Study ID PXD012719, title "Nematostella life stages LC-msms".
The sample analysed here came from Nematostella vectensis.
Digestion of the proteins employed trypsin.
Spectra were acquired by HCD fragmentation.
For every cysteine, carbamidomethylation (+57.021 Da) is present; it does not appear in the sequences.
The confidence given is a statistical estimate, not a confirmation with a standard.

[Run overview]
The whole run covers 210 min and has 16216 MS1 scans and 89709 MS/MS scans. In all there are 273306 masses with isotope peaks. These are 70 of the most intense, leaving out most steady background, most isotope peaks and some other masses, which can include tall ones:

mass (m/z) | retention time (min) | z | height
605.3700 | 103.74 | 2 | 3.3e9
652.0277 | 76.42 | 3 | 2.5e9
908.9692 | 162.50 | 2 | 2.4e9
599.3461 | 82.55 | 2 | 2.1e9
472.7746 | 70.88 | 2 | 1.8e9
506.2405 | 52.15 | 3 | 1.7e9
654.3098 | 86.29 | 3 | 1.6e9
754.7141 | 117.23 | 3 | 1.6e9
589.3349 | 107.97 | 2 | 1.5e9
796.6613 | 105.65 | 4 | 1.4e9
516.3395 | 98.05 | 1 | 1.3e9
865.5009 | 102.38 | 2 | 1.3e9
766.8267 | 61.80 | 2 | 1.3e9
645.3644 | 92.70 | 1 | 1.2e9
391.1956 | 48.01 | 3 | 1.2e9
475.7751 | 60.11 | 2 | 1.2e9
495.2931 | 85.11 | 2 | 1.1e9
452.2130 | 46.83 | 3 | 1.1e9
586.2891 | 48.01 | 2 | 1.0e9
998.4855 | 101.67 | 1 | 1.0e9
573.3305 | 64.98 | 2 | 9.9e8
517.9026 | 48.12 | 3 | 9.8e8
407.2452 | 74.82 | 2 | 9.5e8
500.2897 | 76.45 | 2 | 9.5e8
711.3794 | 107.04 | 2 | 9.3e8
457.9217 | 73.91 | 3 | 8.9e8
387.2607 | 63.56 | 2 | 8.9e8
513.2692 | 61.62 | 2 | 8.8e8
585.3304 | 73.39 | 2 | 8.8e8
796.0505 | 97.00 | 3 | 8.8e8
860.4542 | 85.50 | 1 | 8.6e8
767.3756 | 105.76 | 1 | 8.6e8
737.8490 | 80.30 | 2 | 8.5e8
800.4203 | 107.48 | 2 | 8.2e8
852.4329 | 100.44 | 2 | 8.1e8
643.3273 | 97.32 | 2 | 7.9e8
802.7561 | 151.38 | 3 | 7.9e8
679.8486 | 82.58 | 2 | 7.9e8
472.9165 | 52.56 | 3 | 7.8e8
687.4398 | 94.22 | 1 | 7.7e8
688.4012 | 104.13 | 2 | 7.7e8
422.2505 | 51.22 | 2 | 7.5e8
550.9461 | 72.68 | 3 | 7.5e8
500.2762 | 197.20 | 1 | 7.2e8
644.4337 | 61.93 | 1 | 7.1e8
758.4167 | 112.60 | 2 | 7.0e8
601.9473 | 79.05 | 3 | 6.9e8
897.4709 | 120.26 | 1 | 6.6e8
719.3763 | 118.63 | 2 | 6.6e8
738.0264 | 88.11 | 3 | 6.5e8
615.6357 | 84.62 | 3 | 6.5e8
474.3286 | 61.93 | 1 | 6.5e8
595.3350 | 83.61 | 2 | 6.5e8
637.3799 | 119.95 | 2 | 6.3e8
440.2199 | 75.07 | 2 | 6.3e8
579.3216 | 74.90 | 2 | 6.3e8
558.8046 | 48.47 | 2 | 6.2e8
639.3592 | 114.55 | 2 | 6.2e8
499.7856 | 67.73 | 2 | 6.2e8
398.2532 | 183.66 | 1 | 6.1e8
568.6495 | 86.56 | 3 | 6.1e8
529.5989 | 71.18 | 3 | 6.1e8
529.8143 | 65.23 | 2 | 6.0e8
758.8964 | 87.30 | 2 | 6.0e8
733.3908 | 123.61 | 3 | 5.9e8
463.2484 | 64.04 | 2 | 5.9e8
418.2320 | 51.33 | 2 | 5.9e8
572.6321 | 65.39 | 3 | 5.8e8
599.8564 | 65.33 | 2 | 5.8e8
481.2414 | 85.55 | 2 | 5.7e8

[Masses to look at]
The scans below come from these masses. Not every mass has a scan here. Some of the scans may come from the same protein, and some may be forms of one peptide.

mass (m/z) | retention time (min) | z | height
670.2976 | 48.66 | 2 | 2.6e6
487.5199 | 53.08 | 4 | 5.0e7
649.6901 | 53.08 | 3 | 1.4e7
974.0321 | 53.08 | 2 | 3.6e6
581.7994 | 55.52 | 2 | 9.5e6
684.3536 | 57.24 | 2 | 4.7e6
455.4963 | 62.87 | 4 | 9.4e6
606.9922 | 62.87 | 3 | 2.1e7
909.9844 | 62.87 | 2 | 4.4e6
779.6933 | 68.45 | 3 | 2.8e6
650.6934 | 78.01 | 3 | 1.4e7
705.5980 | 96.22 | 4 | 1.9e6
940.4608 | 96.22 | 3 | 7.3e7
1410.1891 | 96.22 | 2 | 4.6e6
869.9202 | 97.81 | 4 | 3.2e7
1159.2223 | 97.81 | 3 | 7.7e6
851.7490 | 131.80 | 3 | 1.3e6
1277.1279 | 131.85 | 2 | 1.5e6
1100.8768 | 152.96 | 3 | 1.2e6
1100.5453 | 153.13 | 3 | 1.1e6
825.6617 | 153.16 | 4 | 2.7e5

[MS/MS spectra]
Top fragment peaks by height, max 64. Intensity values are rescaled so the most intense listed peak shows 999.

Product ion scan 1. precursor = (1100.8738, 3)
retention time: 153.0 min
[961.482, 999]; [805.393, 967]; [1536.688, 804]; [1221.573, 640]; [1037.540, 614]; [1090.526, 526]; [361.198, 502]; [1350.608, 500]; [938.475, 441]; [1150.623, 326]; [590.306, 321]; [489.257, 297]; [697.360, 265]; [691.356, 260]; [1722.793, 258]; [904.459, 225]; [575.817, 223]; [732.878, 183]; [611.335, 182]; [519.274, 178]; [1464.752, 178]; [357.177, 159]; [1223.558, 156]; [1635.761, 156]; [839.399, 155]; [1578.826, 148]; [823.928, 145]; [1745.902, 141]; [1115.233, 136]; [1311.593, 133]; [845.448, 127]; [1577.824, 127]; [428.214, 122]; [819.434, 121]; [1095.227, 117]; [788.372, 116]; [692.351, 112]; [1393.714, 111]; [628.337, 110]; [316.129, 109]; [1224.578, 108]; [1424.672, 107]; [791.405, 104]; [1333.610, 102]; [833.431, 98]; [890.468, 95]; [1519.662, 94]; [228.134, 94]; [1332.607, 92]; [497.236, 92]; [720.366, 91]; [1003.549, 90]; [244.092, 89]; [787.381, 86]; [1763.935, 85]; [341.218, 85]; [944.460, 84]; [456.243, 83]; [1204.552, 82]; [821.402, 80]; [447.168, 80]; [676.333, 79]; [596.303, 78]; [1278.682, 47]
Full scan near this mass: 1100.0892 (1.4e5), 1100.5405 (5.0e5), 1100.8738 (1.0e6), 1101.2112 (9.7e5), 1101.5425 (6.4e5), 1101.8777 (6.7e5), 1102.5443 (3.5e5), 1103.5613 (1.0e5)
Proposed sequence: FAPHGESLVVLAGDALSVWEMEGVNTTQWR via the M+1 peak (99%)
Annotation:
m/z 361.198: y2
m/z 489.257: y3
m/z 590.306: y4
m/z 691.356: y5
m/z 805.393: y6
m/z 904.459: y7
m/z 961.482: y8
m/z 1090.526: y9
m/z 1221.573: y10
m/z 1350.608: y11
m/z 1536.688: y12
m/z 1635.761: y13
m/z 1722.793: y14
m/z 839.399: b8
m/z 938.475: b9
m/z 1037.540: b10
m/z 519.274: b10++
m/z 1150.623: b11
m/z 575.817: b11++
m/z 611.335: b12++
m/z 1278.682: b13
m/z 1393.714: b14
m/z 697.360: b14++
m/z 1464.752: b15
m/z 732.878: b15++
m/z 1577.824: b16
m/z 1763.935: b18
m/z 787.381: y6-H2O
m/z 788.372: y6-NH3
m/z 944.460: y8-NH3
m/z 1204.552: y10-NH3
m/z 1332.607: y11-H2O
m/z 1519.662: y12-NH3
m/z 821.402: b8-H2O
m/z 823.928: b17-H2O++
m/z 1745.902: b18-H2O
m/z 244.092: int(AGD)
m/z 316.129: int(WE)
m/z 341.218: int(VLAG)
m/z 357.177: int(LAGD)
m/z 447.168: int(WEM)
m/z 1333.610: y11-H2O 13C
m/z 1578.826: b16 13C

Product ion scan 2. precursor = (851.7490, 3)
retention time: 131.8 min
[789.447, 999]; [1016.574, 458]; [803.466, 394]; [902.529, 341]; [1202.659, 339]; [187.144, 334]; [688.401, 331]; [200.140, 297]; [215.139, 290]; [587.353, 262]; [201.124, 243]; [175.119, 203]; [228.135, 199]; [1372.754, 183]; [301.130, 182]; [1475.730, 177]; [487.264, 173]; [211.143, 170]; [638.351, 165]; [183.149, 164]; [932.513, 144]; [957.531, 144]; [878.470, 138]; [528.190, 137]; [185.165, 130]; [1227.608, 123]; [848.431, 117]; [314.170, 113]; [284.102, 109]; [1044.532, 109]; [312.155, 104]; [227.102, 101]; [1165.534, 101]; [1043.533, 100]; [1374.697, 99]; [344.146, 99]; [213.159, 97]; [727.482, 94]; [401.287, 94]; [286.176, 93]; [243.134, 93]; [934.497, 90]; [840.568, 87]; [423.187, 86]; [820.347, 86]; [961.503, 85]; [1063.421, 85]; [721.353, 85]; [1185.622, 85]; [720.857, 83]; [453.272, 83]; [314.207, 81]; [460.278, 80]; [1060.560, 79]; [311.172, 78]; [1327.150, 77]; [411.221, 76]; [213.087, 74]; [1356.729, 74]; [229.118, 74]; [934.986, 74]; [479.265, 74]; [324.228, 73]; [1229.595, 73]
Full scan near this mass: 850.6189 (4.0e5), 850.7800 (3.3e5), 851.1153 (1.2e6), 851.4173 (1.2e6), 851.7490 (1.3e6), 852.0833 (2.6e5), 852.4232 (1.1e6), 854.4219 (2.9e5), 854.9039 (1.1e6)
Proposed sequence: TLATCSADCTVGLWNITTGELLR via the M+1 peak (90%)
Annotation:
m/z 175.119: y1
m/z 401.287: y3
m/z 587.353: y5
m/z 688.401: y6
m/z 789.447: y7
m/z 902.529: y8
m/z 1016.574: y9
m/z 1202.659: y10
m/z 1372.754: y12
m/z 215.139: b2
m/z 286.176: b3
m/z 820.347: b8
m/z 1185.622: y10-NH3
m/z 1063.421: b10-H2O
m/z 187.144: a2
m/z 200.140: int(NI-CO)
m/z 201.124: int(TV)
m/z 228.135: int(NI)
m/z 243.134: int(EL)
m/z 301.130: int(WN)

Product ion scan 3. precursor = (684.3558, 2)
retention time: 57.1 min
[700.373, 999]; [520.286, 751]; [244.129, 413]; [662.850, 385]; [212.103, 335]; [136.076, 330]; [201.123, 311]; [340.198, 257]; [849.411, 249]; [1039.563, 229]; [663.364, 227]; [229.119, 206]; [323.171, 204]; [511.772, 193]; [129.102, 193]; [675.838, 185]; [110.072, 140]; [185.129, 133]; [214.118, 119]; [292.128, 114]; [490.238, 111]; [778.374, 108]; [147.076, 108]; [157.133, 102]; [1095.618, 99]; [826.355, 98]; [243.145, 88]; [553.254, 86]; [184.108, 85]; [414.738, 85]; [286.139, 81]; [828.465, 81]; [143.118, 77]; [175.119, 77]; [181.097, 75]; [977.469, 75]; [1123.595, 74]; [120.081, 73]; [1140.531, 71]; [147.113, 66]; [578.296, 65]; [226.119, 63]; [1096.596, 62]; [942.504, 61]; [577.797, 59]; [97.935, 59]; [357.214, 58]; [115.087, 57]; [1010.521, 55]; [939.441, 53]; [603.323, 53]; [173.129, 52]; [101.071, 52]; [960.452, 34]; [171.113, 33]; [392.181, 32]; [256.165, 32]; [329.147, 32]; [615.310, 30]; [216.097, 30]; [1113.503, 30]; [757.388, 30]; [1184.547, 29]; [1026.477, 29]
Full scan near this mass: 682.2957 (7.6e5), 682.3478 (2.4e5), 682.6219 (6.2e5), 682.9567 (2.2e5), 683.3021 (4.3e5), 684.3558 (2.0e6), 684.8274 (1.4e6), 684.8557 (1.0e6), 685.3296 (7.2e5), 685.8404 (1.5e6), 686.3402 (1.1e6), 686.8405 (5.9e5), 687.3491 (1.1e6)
Proposed sequence: [Carbamyl]-GLDPNKPLGSNGR (65%)
Annotation:
m/z 175.119: y1
m/z 490.238: y5
m/z 603.323: y6
m/z 700.373: y7
m/z 828.465: y8
m/z 414.738: y8++
m/z 942.504: y9
m/z 1039.563: y10
m/z 520.286: y10++
m/z 577.797: y11++
m/z 214.118: b2
m/z 329.147: b3
m/z 511.772: b10++
m/z 675.838: p-NH3++
m/z 340.198: int(PNK)
m/z 578.296: y11++ 13C

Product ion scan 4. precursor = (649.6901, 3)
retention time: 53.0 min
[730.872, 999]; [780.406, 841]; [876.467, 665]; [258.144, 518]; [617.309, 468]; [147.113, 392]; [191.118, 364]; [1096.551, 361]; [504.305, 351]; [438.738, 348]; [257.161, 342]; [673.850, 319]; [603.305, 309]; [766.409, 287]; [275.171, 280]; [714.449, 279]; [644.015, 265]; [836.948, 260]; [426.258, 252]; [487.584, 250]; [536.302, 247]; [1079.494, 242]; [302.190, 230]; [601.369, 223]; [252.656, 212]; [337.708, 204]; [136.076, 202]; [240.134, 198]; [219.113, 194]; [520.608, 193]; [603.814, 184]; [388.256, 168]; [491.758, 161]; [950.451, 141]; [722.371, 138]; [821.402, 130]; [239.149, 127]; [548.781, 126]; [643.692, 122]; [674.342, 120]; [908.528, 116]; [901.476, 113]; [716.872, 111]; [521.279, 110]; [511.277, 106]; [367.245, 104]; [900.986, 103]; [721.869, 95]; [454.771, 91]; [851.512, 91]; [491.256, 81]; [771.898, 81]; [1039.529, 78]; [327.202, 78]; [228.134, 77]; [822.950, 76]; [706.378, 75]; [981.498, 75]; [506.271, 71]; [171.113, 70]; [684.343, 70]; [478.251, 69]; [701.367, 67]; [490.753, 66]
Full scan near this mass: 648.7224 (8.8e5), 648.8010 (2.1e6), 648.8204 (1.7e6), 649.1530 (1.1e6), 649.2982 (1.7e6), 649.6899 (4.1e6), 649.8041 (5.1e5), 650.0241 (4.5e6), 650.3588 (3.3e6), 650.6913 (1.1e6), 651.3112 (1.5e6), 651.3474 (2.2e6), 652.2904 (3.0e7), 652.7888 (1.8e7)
Proposed sequence: RPIHVASDYGHLNVIQK (99%)
Annotation:
m/z 147.113: y1
m/z 275.171: y2
m/z 388.256: y3
m/z 601.369: y5
m/z 714.449: y6
m/z 851.512: y7
m/z 426.258: y7++
m/z 908.528: y8
m/z 454.771: y8++
m/z 536.302: y9++
m/z 367.245: b3
m/z 504.305: b4
m/z 252.656: b4++
m/z 302.190: b5++
m/z 337.708: b6++
m/z 876.467: b8
m/z 438.738: b8++
m/z 1039.529: b9
m/z 1096.551: b10
m/z 548.781: b10++
m/z 617.309: b11++
m/z 673.850: b12++
m/z 730.872: b13++
m/z 780.406: b14++
m/z 836.948: b15++
m/z 900.986: b16++
m/z 257.161: y2-H2O
m/z 258.144: y2-NH3
m/z 721.869: b13-H2O++
m/z 771.898: b14-NH3++
m/z 643.692: p-H2O+++
m/z 644.015: p-NH3+++
m/z 171.113: int(VA)
m/z 228.134: int(LN)
m/z 327.202: int(LNV)
m/z 136.076: imm Y
m/z 722.371: b13-H2O++ 13C

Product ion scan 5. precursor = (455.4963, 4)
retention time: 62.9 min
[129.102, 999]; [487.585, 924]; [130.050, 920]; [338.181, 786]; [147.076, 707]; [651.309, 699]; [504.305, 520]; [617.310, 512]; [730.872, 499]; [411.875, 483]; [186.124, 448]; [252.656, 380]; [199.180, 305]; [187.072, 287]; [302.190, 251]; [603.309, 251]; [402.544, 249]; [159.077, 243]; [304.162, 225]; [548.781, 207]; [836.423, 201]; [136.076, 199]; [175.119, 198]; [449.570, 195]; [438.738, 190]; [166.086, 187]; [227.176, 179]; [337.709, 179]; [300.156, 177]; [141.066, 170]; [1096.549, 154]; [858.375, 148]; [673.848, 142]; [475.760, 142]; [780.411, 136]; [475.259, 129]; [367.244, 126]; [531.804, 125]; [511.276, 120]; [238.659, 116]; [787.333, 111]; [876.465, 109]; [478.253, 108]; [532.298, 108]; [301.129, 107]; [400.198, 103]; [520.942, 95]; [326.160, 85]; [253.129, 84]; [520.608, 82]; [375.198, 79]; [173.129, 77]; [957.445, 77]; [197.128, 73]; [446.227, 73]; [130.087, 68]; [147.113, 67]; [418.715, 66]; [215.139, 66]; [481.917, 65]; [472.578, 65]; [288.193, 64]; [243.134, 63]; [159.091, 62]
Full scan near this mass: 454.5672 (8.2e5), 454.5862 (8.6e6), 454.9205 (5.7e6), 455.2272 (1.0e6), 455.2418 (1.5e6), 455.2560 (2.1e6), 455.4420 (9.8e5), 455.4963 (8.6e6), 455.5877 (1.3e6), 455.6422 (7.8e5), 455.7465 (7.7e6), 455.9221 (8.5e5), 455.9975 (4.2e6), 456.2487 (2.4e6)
Relative to scan 4, this peptide measures about 128.09 Da lighter. The peaks in common include that scan's b8, b8++, b10, b10++, b11++, b12++, b13++ and b14++. Shifted by that mass: that scan's y2 to 147.076 (y1 here).
Proposed sequence: RPIHVASDYGHLNVIQ (99%)
Annotation:
m/z 147.076: y1
m/z 367.244: b3
m/z 504.305: b4
m/z 252.656: b4++
m/z 302.190: b5++
m/z 337.709: b6++
m/z 876.465: b8
m/z 438.738: b8++
m/z 1096.549: b10
m/z 548.781: b10++
m/z 617.310: b11++
m/z 411.875: b11+++
m/z 673.848: b12++
m/z 449.570: b12+++
m/z 730.872: b13++
m/z 487.585: b13+++
m/z 780.411: b14++
m/z 520.608: b14+++
m/z 130.050: y1-NH3
m/z 243.134: y2-NH3
m/z 175.119: b3-H2O++
m/z 141.066: int(AS-H2O)
m/z 159.077: int(AS)
m/z 136.076: imm Y
m/z 520.942: b14+++ 13C

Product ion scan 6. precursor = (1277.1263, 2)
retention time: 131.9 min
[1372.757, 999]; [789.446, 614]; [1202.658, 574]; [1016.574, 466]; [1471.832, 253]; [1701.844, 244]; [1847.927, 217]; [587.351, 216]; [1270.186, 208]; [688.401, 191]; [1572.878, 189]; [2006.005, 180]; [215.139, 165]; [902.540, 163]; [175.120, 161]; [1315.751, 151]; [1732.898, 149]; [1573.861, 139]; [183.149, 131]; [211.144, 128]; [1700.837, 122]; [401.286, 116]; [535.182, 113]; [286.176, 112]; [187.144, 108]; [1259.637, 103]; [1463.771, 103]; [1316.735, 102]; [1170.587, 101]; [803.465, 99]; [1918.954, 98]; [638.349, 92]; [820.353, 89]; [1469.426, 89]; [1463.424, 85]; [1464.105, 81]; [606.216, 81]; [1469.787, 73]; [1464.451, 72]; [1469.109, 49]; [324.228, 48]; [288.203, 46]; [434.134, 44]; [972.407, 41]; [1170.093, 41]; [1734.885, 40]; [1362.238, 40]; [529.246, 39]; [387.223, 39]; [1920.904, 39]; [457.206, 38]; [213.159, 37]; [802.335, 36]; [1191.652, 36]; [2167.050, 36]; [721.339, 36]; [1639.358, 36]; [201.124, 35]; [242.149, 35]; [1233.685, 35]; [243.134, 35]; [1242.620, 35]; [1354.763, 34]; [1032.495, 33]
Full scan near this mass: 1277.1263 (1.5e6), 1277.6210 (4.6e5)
Proposed sequence: TLATCSADCTVGLWNITTGELLR via the M+1 peak (99%)
Annotation:
m/z 175.120: y1
m/z 288.203: y2
m/z 401.286: y3
m/z 587.351: y5
m/z 688.401: y6
m/z 789.446: y7
m/z 902.540: y8
m/z 1016.574: y9
m/z 1202.658: y10
m/z 1315.751: y11
m/z 1372.757: y12
m/z 1471.832: y13
m/z 1572.878: y14
m/z 1732.898: y15
m/z 1847.927: y16
m/z 1918.954: y17
m/z 2006.005: y18
m/z 215.139: b2
m/z 286.176: b3
m/z 387.223: b4
m/z 820.353: b8
m/z 1354.763: y12-H2O
m/z 529.246: b5-H2O
m/z 802.335: b8-H2O
m/z 187.144: a2
m/z 201.124: int(TV)
m/z 243.134: int(EL)
m/z 434.134: int(CSAD)

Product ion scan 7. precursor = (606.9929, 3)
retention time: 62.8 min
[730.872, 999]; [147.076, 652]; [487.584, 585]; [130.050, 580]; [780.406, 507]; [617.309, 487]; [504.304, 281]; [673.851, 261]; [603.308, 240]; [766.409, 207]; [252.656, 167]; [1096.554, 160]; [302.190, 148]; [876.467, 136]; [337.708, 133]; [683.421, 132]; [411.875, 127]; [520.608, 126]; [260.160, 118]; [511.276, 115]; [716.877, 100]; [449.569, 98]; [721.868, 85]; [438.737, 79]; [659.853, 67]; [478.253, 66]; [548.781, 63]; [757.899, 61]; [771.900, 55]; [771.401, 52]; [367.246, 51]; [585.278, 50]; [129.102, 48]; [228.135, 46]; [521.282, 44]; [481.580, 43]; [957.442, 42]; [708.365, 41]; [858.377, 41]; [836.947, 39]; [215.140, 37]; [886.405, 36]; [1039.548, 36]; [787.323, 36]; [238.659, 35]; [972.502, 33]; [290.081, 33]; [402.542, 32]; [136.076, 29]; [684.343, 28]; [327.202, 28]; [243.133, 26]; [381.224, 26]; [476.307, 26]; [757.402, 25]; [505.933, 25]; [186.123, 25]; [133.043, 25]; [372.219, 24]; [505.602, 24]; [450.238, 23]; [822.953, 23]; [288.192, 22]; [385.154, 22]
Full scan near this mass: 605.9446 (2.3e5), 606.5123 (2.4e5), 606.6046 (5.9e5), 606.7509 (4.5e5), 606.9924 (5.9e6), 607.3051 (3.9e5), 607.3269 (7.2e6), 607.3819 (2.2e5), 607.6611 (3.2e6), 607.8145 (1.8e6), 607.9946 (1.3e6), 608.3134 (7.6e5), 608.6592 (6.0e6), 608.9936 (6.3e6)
The same neutral mass as scan 5, in a different charge state and at about the same time. The peaks in common include that scan's b8++, b10, b10++, b11++, b12++, b13++, b14++ and y1.
Proposed sequence: RPIHVASDYGHLNVIQ (99%)
Annotation:
m/z 147.076: y1
m/z 260.160: y2
m/z 367.246: b3
m/z 504.304: b4
m/z 252.656: b4++
m/z 302.190: b5++
m/z 337.708: b6++
m/z 381.224: b7++
m/z 876.467: b8
m/z 438.737: b8++
m/z 1096.554: b10
m/z 548.781: b10++
m/z 617.309: b11++
m/z 673.851: b12++
m/z 730.872: b13++
m/z 780.406: b14++
m/z 836.947: b15++
m/z 130.050: y1-NH3
m/z 243.133: y2-NH3
m/z 372.219: b7-H2O++
m/z 721.868: b13-H2O++
m/z 771.401: b14-H2O++
m/z 771.900: b14-NH3++
m/z 476.307: a4
m/z 228.135: int(LN)
m/z 327.202: int(LNV)
m/z 136.076: imm Y

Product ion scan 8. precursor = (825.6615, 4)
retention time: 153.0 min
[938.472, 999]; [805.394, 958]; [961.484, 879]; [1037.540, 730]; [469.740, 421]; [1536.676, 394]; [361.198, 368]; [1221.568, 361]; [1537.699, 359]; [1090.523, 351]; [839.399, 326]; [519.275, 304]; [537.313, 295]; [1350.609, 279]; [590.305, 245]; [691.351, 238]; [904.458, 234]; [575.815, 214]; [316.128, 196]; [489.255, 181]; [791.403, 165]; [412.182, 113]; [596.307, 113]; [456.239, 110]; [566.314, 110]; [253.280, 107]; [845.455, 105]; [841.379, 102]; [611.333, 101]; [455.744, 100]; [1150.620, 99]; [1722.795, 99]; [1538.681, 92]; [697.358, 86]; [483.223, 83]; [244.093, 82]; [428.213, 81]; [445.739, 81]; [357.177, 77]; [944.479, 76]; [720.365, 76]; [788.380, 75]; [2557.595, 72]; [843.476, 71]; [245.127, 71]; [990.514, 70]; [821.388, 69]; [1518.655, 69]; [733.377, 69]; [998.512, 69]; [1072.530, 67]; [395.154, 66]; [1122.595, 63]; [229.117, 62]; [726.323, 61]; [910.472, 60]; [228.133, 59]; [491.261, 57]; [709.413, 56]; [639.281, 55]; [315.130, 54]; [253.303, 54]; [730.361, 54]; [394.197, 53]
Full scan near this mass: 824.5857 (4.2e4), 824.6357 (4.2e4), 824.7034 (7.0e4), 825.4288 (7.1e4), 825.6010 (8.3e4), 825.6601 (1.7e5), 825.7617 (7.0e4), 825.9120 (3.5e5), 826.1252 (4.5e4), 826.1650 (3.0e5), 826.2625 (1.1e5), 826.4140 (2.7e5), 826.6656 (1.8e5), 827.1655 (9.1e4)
Proposed sequence: FAPHGESLVVLAGDALSVWEMEGVNTTQWR (99%)
Annotation:
m/z 361.198: y2
m/z 489.255: y3
m/z 245.127: y3++
m/z 590.305: y4
m/z 691.351: y5
m/z 805.394: y6
m/z 904.458: y7
m/z 961.484: y8
m/z 1090.523: y9
m/z 1221.568: y10
m/z 1350.609: y11
m/z 1536.676: y12
m/z 1722.795: y14
m/z 639.281: b6
m/z 726.323: b7
m/z 839.399: b8
m/z 938.472: b9
m/z 469.740: b9++
m/z 1037.540: b10
m/z 519.275: b10++
m/z 1150.620: b11
m/z 575.815: b11++
m/z 611.333: b12++
m/z 697.358: b14++
m/z 394.197: y6-H2O++
m/z 1072.530: y9-H2O
m/z 910.472: a9
m/z 244.093: int(AGD)
m/z 315.130: int(AGDA)
m/z 316.128: int(WE)
m/z 357.177: int(LAGD)

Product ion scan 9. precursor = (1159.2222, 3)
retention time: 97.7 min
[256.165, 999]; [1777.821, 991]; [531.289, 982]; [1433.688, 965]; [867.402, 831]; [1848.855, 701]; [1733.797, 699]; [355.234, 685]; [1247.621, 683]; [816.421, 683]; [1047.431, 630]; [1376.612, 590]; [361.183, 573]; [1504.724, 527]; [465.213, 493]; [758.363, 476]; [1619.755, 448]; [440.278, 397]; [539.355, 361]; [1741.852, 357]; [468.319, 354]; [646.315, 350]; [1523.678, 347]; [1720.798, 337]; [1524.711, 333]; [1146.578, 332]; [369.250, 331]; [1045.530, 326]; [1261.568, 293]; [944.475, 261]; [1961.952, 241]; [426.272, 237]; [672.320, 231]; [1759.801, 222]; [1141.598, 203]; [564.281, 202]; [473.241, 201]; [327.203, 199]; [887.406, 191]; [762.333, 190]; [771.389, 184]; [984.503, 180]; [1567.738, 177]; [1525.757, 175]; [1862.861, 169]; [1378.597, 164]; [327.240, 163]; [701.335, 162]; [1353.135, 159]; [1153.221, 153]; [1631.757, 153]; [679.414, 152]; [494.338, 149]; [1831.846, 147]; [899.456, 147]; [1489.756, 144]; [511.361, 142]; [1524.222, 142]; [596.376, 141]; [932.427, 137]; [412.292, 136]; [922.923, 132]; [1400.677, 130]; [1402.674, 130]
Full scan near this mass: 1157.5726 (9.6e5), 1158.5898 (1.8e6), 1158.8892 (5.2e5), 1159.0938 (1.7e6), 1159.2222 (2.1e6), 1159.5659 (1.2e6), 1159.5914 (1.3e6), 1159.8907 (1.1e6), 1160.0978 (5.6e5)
Proposed sequence: LVESGADVNVKDTN[Deamidated]GIEPLFDTICEGHVSCAK (75%) / LVESGADVNVKDTNGIEPLFDTICEGHVSCAK via the M+1 peak (15%)
Deamidation and a 13C precursor both add about 1 Da.
Annotation under the best match:
m/z 465.213: y4
m/z 564.281: y5
m/z 701.335: y6
m/z 758.363: y7
m/z 887.406: y8
m/z 1047.431: y9
m/z 1261.568: y11
m/z 1376.612: y12
m/z 1523.678: y13
m/z 762.333: y13++
m/z 1733.797: y15
m/z 867.402: y15++
m/z 1862.861: y16
m/z 1353.135: y24++
m/z 1402.674: y25++
m/z 1524.222: y28++
m/z 1567.738: y29++
m/z 672.320: b7
m/z 771.389: b8
m/z 984.503: b10
m/z 922.923: y16-H2O++
m/z 1153.221: p-H2O+++
m/z 473.241: int(PLFD)
m/z 1524.711: y28++ 13C

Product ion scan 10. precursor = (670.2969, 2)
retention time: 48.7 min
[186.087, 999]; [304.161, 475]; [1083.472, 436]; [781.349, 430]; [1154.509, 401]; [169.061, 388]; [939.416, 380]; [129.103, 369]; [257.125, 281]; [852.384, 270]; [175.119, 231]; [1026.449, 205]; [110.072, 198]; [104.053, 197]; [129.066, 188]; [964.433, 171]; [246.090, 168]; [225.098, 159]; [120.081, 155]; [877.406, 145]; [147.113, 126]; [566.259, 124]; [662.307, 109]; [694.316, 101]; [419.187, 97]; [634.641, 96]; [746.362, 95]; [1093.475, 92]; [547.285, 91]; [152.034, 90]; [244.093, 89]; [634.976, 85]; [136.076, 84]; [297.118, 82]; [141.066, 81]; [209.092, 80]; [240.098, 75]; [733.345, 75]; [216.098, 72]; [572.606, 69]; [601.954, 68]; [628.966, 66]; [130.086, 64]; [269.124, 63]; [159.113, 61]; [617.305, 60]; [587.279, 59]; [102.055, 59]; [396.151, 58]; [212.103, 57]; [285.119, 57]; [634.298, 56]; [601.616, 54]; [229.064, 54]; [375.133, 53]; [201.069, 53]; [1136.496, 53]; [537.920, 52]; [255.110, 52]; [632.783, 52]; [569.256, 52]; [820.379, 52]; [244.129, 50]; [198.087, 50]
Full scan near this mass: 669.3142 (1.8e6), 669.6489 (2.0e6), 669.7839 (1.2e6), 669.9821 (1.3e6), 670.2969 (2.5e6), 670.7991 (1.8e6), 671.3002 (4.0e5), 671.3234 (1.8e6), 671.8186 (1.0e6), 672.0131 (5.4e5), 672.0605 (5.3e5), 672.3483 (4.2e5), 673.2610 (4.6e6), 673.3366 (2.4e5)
Proposed sequence: GQAGSSASQFDER (99%)
Annotation:
m/z 175.119: y1
m/z 304.161: y2
m/z 419.187: y3
m/z 566.259: y4
m/z 694.316: y5
m/z 781.349: y6
m/z 852.384: y7
m/z 939.416: y8
m/z 1026.449: y9
m/z 1083.472: y10
m/z 1154.509: y11
m/z 186.087: b2
m/z 257.125: b3
m/z 1136.496: y11-H2O
m/z 632.783: y12-H2O++
m/z 169.061: b2-NH3
m/z 240.098: b3-NH3
m/z 297.118: b4-NH3
m/z 129.066: int(AG)
m/z 198.087: int(SQ-H2O)
m/z 216.098: int(SQ)
m/z 102.055: imm E
m/z 120.081: imm F

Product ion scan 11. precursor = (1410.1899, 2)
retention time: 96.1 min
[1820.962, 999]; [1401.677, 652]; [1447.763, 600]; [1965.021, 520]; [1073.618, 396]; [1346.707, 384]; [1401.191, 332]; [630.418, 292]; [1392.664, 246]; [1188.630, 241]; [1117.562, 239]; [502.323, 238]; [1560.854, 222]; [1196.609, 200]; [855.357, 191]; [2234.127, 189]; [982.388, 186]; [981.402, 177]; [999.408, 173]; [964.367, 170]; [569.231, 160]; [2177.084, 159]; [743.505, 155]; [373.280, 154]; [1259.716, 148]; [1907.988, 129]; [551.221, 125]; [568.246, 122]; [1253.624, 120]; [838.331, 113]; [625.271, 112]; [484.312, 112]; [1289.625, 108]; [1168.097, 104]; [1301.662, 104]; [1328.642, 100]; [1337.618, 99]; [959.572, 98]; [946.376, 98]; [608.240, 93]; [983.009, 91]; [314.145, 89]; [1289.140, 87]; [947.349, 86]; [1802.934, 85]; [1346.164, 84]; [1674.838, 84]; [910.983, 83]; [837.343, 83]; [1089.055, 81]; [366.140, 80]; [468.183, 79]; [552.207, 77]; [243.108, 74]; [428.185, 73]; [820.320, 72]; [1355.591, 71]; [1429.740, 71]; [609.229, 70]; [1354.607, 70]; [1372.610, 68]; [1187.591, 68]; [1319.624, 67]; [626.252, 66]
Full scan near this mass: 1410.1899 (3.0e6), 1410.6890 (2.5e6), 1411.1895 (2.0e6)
Proposed sequence: GANANGTGPDGSPYITSADNSEIKELLK (99%)
Annotation:
m/z 373.280: y3
m/z 502.323: y4
m/z 630.418: y5
m/z 743.505: y6
m/z 959.572: y8
m/z 1073.618: y9
m/z 1188.630: y10
m/z 1346.707: y12
m/z 1447.763: y13
m/z 1560.854: y14
m/z 1820.962: y16
m/z 910.983: y16++
m/z 1907.988: y17
m/z 1965.021: y18
m/z 983.009: y18++
m/z 2177.084: y20
m/z 1089.055: y20++
m/z 2234.127: y21
m/z 1117.562: y21++
m/z 1168.097: y22++
m/z 1196.609: y23++
m/z 1253.624: y24++
m/z 1289.140: y25++
m/z 1346.164: y26++
m/z 243.108: b3
m/z 314.145: b4
m/z 428.185: b5
m/z 855.357: b10
m/z 999.408: b12
m/z 1372.610: b15
m/z 484.312: y4-H2O
m/z 1429.740: y13-H2O
m/z 1802.934: y16-H2O
m/z 1187.591: y23-H2O++
m/z 468.183: b6-NH3
m/z 568.246: b7-H2O
m/z 569.231: b7-NH3
m/z 625.271: b8-H2O
m/z 626.252: b8-NH3
m/z 837.343: b10-H2O
m/z 838.331: b10-NH3
m/z 981.402: b12-H2O
m/z 982.388: b12-NH3
m/z 1354.607: b15-H2O
m/z 1355.591: b15-NH3
m/z 1328.642: b27-NH3++
m/z 1401.191: p-H2O++
m/z 1401.677: p-NH3++

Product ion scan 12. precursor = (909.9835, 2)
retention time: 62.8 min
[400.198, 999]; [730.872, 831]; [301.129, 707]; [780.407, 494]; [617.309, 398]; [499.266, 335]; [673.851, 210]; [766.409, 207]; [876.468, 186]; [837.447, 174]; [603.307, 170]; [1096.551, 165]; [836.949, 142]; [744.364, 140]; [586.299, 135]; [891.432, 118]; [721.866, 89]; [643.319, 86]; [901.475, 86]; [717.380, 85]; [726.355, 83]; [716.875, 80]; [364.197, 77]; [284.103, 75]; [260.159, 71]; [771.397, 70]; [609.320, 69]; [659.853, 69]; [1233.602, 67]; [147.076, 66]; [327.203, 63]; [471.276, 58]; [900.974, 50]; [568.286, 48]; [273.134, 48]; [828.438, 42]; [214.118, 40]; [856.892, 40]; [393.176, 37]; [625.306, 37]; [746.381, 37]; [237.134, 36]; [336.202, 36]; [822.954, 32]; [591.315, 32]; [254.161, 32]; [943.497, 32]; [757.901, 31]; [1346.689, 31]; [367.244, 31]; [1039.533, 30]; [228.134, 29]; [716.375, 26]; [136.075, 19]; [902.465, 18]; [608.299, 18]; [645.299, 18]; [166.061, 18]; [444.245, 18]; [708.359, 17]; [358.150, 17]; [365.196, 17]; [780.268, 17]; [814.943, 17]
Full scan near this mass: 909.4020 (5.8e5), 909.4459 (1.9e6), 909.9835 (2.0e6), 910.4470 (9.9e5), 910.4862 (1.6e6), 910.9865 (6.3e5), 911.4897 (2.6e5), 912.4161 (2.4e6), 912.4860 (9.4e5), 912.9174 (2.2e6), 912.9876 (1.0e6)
The same neutral mass as scan 5, at another charge and at about the same time. Shared peaks include that scan's b3, b8, b10, b11++, b12++, b13++, b14++ and y1.
Proposed sequence: RPIHVASDYGHLNVIQ (99%)
Annotation:
m/z 147.076: y1
m/z 260.159: y2
m/z 943.497: y8
m/z 254.161: b2
m/z 367.244: b3
m/z 876.468: b8
m/z 1039.533: b9
m/z 1096.551: b10
m/z 1233.602: b11
m/z 617.309: b11++
m/z 1346.689: b12
m/z 673.851: b12++
m/z 730.872: b13++
m/z 780.407: b14++
m/z 836.949: b15++
m/z 237.134: b2-NH3
m/z 608.299: b11-H2O++
m/z 721.866: b13-H2O++
m/z 771.397: b14-H2O++
m/z 828.438: b15-NH3++
m/z 900.974: p-H2O++
m/z 901.475: p-NH3++
m/z 214.118: int(NV)
m/z 228.134: int(LN)
m/z 327.203: int(LNV)
m/z 358.150: int(YGH)
m/z 136.075: imm Y
m/z 837.447: b15++ 13C

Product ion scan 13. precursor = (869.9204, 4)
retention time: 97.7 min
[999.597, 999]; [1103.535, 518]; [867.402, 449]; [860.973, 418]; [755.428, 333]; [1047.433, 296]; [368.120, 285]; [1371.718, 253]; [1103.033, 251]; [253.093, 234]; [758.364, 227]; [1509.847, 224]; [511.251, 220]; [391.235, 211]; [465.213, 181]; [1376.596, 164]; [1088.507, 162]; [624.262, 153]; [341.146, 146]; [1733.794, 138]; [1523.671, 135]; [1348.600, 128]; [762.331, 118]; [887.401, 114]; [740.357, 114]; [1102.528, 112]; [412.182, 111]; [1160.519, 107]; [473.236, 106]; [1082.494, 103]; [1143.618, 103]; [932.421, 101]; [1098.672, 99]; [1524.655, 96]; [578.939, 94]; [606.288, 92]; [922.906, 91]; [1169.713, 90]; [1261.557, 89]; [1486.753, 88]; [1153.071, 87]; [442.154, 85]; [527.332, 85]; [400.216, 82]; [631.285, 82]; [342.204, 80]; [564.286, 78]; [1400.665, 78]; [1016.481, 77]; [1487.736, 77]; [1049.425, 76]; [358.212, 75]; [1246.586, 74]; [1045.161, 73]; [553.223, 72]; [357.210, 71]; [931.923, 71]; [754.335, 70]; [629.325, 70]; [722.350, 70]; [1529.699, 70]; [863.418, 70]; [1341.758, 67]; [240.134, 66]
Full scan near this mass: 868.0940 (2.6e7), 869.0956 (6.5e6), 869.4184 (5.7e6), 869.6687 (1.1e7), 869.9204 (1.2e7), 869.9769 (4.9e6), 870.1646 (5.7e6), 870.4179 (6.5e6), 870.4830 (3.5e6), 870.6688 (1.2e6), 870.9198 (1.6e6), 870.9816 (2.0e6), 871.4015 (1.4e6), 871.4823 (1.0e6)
Proposed sequence: LVESGADVNVKDTN[Deamidated]GIEPLFDTICEGHVSCAK via the M+1 peak (50%) / LVESGADVNVKDTNGIEPLFDTICEGHVSCAK via the M+2 peak (35%) / LVESGADVN[Deamidated]VKDTNGIEPLFDTICEGHVSCAK via the M+1 peak (5%)
Deamidation and a 13C precursor both add about 1 Da.
Annotation under the best match:
m/z 465.213: y4
m/z 564.286: y5
m/z 758.364: y7
m/z 887.401: y8
m/z 1047.433: y9
m/z 1160.519: y10
m/z 1261.557: y11
m/z 631.285: y11++
m/z 1376.596: y12
m/z 1523.671: y13
m/z 762.331: y13++
m/z 1733.794: y15
m/z 867.402: y15++
m/z 931.923: y16++
m/z 1246.586: y22++
m/z 1016.481: y28+++
m/z 1088.507: y30+++
m/z 342.204: b3
m/z 722.350: b14++
m/z 740.357: y7-H2O
m/z 922.906: y16-H2O++
m/z 863.418: b17-NH3++
m/z 358.212: int(PLF)
m/z 473.236: int(PLFD)
m/z 932.421: y16++ 13C

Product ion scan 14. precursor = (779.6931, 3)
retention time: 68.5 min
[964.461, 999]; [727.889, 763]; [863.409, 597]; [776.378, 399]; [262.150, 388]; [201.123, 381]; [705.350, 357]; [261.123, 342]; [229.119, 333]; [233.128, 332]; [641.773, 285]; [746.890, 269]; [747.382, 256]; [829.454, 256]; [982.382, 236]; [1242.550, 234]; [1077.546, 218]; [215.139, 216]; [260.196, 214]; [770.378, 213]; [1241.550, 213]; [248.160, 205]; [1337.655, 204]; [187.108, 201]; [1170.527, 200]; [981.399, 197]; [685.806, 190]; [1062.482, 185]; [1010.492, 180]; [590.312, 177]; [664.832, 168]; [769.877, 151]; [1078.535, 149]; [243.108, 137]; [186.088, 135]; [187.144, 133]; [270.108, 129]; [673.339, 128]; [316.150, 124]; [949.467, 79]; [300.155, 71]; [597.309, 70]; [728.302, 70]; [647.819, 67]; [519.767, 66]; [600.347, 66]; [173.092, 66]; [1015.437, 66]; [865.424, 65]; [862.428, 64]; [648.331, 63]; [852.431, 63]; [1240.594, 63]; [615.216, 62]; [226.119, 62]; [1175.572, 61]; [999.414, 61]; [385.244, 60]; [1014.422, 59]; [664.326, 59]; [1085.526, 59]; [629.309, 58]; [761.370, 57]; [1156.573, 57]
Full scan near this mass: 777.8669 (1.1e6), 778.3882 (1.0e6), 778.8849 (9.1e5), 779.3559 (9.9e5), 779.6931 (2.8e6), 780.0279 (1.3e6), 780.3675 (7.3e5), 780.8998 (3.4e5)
Proposed sequence: GANANGTGPDGSPYITSADNSEIK via the M+1 peak (90%)
Annotation:
m/z 260.196: y2
m/z 590.312: y5
m/z 705.350: y6
m/z 776.378: y7
m/z 863.409: y8
m/z 964.461: y9
m/z 1077.546: y10
m/z 1240.594: y11
m/z 1337.655: y12
m/z 243.108: b3
m/z 999.414: b12
m/z 981.399: b12-H2O
m/z 982.382: b12-NH3
m/z 270.108: int(GPD)

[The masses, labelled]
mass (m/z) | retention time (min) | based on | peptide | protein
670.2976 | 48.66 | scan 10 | GQAGSSASQFDER | Uncharacterized protein (A7RLU2)
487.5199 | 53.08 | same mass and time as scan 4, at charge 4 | RPIHVASDYGHLNVIQK | Myotrophin (A7RZH7)
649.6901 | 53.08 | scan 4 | RPIHVASDYGHLNVIQK | Myotrophin (A7RZH7)
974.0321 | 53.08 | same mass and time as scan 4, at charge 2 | RPIHVASDYGHLNVIQK | Myotrophin (A7RZH7)
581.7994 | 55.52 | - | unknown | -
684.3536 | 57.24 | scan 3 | [Carbamyl]-GLDPNKPLGSNGR (uncertain) | Myotrophin (A7RZH7), if the peptide is right
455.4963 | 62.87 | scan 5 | RPIHVASDYGHLNVIQ | Myotrophin (A7RZH7)
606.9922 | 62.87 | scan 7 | RPIHVASDYGHLNVIQ | Myotrophin (A7RZH7)
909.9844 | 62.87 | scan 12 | RPIHVASDYGHLNVIQ | Myotrophin (A7RZH7)
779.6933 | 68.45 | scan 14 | GANANGTGPDGSPYITSADNSEIK via the M+1 peak | Myotrophin (A7RZH7)
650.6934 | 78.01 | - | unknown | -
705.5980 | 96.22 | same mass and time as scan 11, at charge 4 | GANANGTGPDGSPYITSADNSEIKELLK | Myotrophin (A7RZH7)
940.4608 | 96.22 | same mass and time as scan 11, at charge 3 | GANANGTGPDGSPYITSADNSEIKELLK | Myotrophin (A7RZH7)
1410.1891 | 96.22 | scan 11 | GANANGTGPDGSPYITSADNSEIKELLK | Myotrophin (A7RZH7)
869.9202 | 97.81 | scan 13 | LVESGADVNVKDTN[Deamidated]GIEPLFDTICEGHVSCAK via the M+1 peak (uncertain) | Myotrophin (A7RZH7)
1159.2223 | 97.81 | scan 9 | LVESGADVNVKDTN[Deamidated]GIEPLFDTICEGHVSCAK (uncertain) | Myotrophin (A7RZH7)
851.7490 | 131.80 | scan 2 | TLATCSADCTVGLWNITTGELLR via the M+1 peak | Uncharacterized protein (A7RLU2)
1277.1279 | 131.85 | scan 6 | TLATCSADCTVGLWNITTGELLR via the M+1 peak | Uncharacterized protein (A7RLU2)
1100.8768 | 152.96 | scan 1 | FAPHGESLVVLAGDALSVWEMEGVNTTQWR via the M+1 peak | Uncharacterized protein (A7RLU2)
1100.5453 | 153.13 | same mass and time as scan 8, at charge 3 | FAPHGESLVVLAGDALSVWEMEGVNTTQWR | Uncharacterized protein (A7RLU2)
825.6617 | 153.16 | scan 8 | FAPHGESLVVLAGDALSVWEMEGVNTTQWR | Uncharacterized protein (A7RLU2)

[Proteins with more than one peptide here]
- Scans 1, 2, 6, 8 and 10: 3 peptides of Uncharacterized protein (NEMVEDRAFT_v1g239206, A7RLU2). These scans cover residues 53-65, 88-110 and 262-291 of its 373 residues.
- Scans 4, 5, 7, 9, 11, 12, 13 and 14: 5 peptides of Myotrophin (NEMVEDRAFT_v1g241764, A7RZH7). These scans cover residues 37-85 and 91-118 of its 123 residues. Scan 3 may belong here too.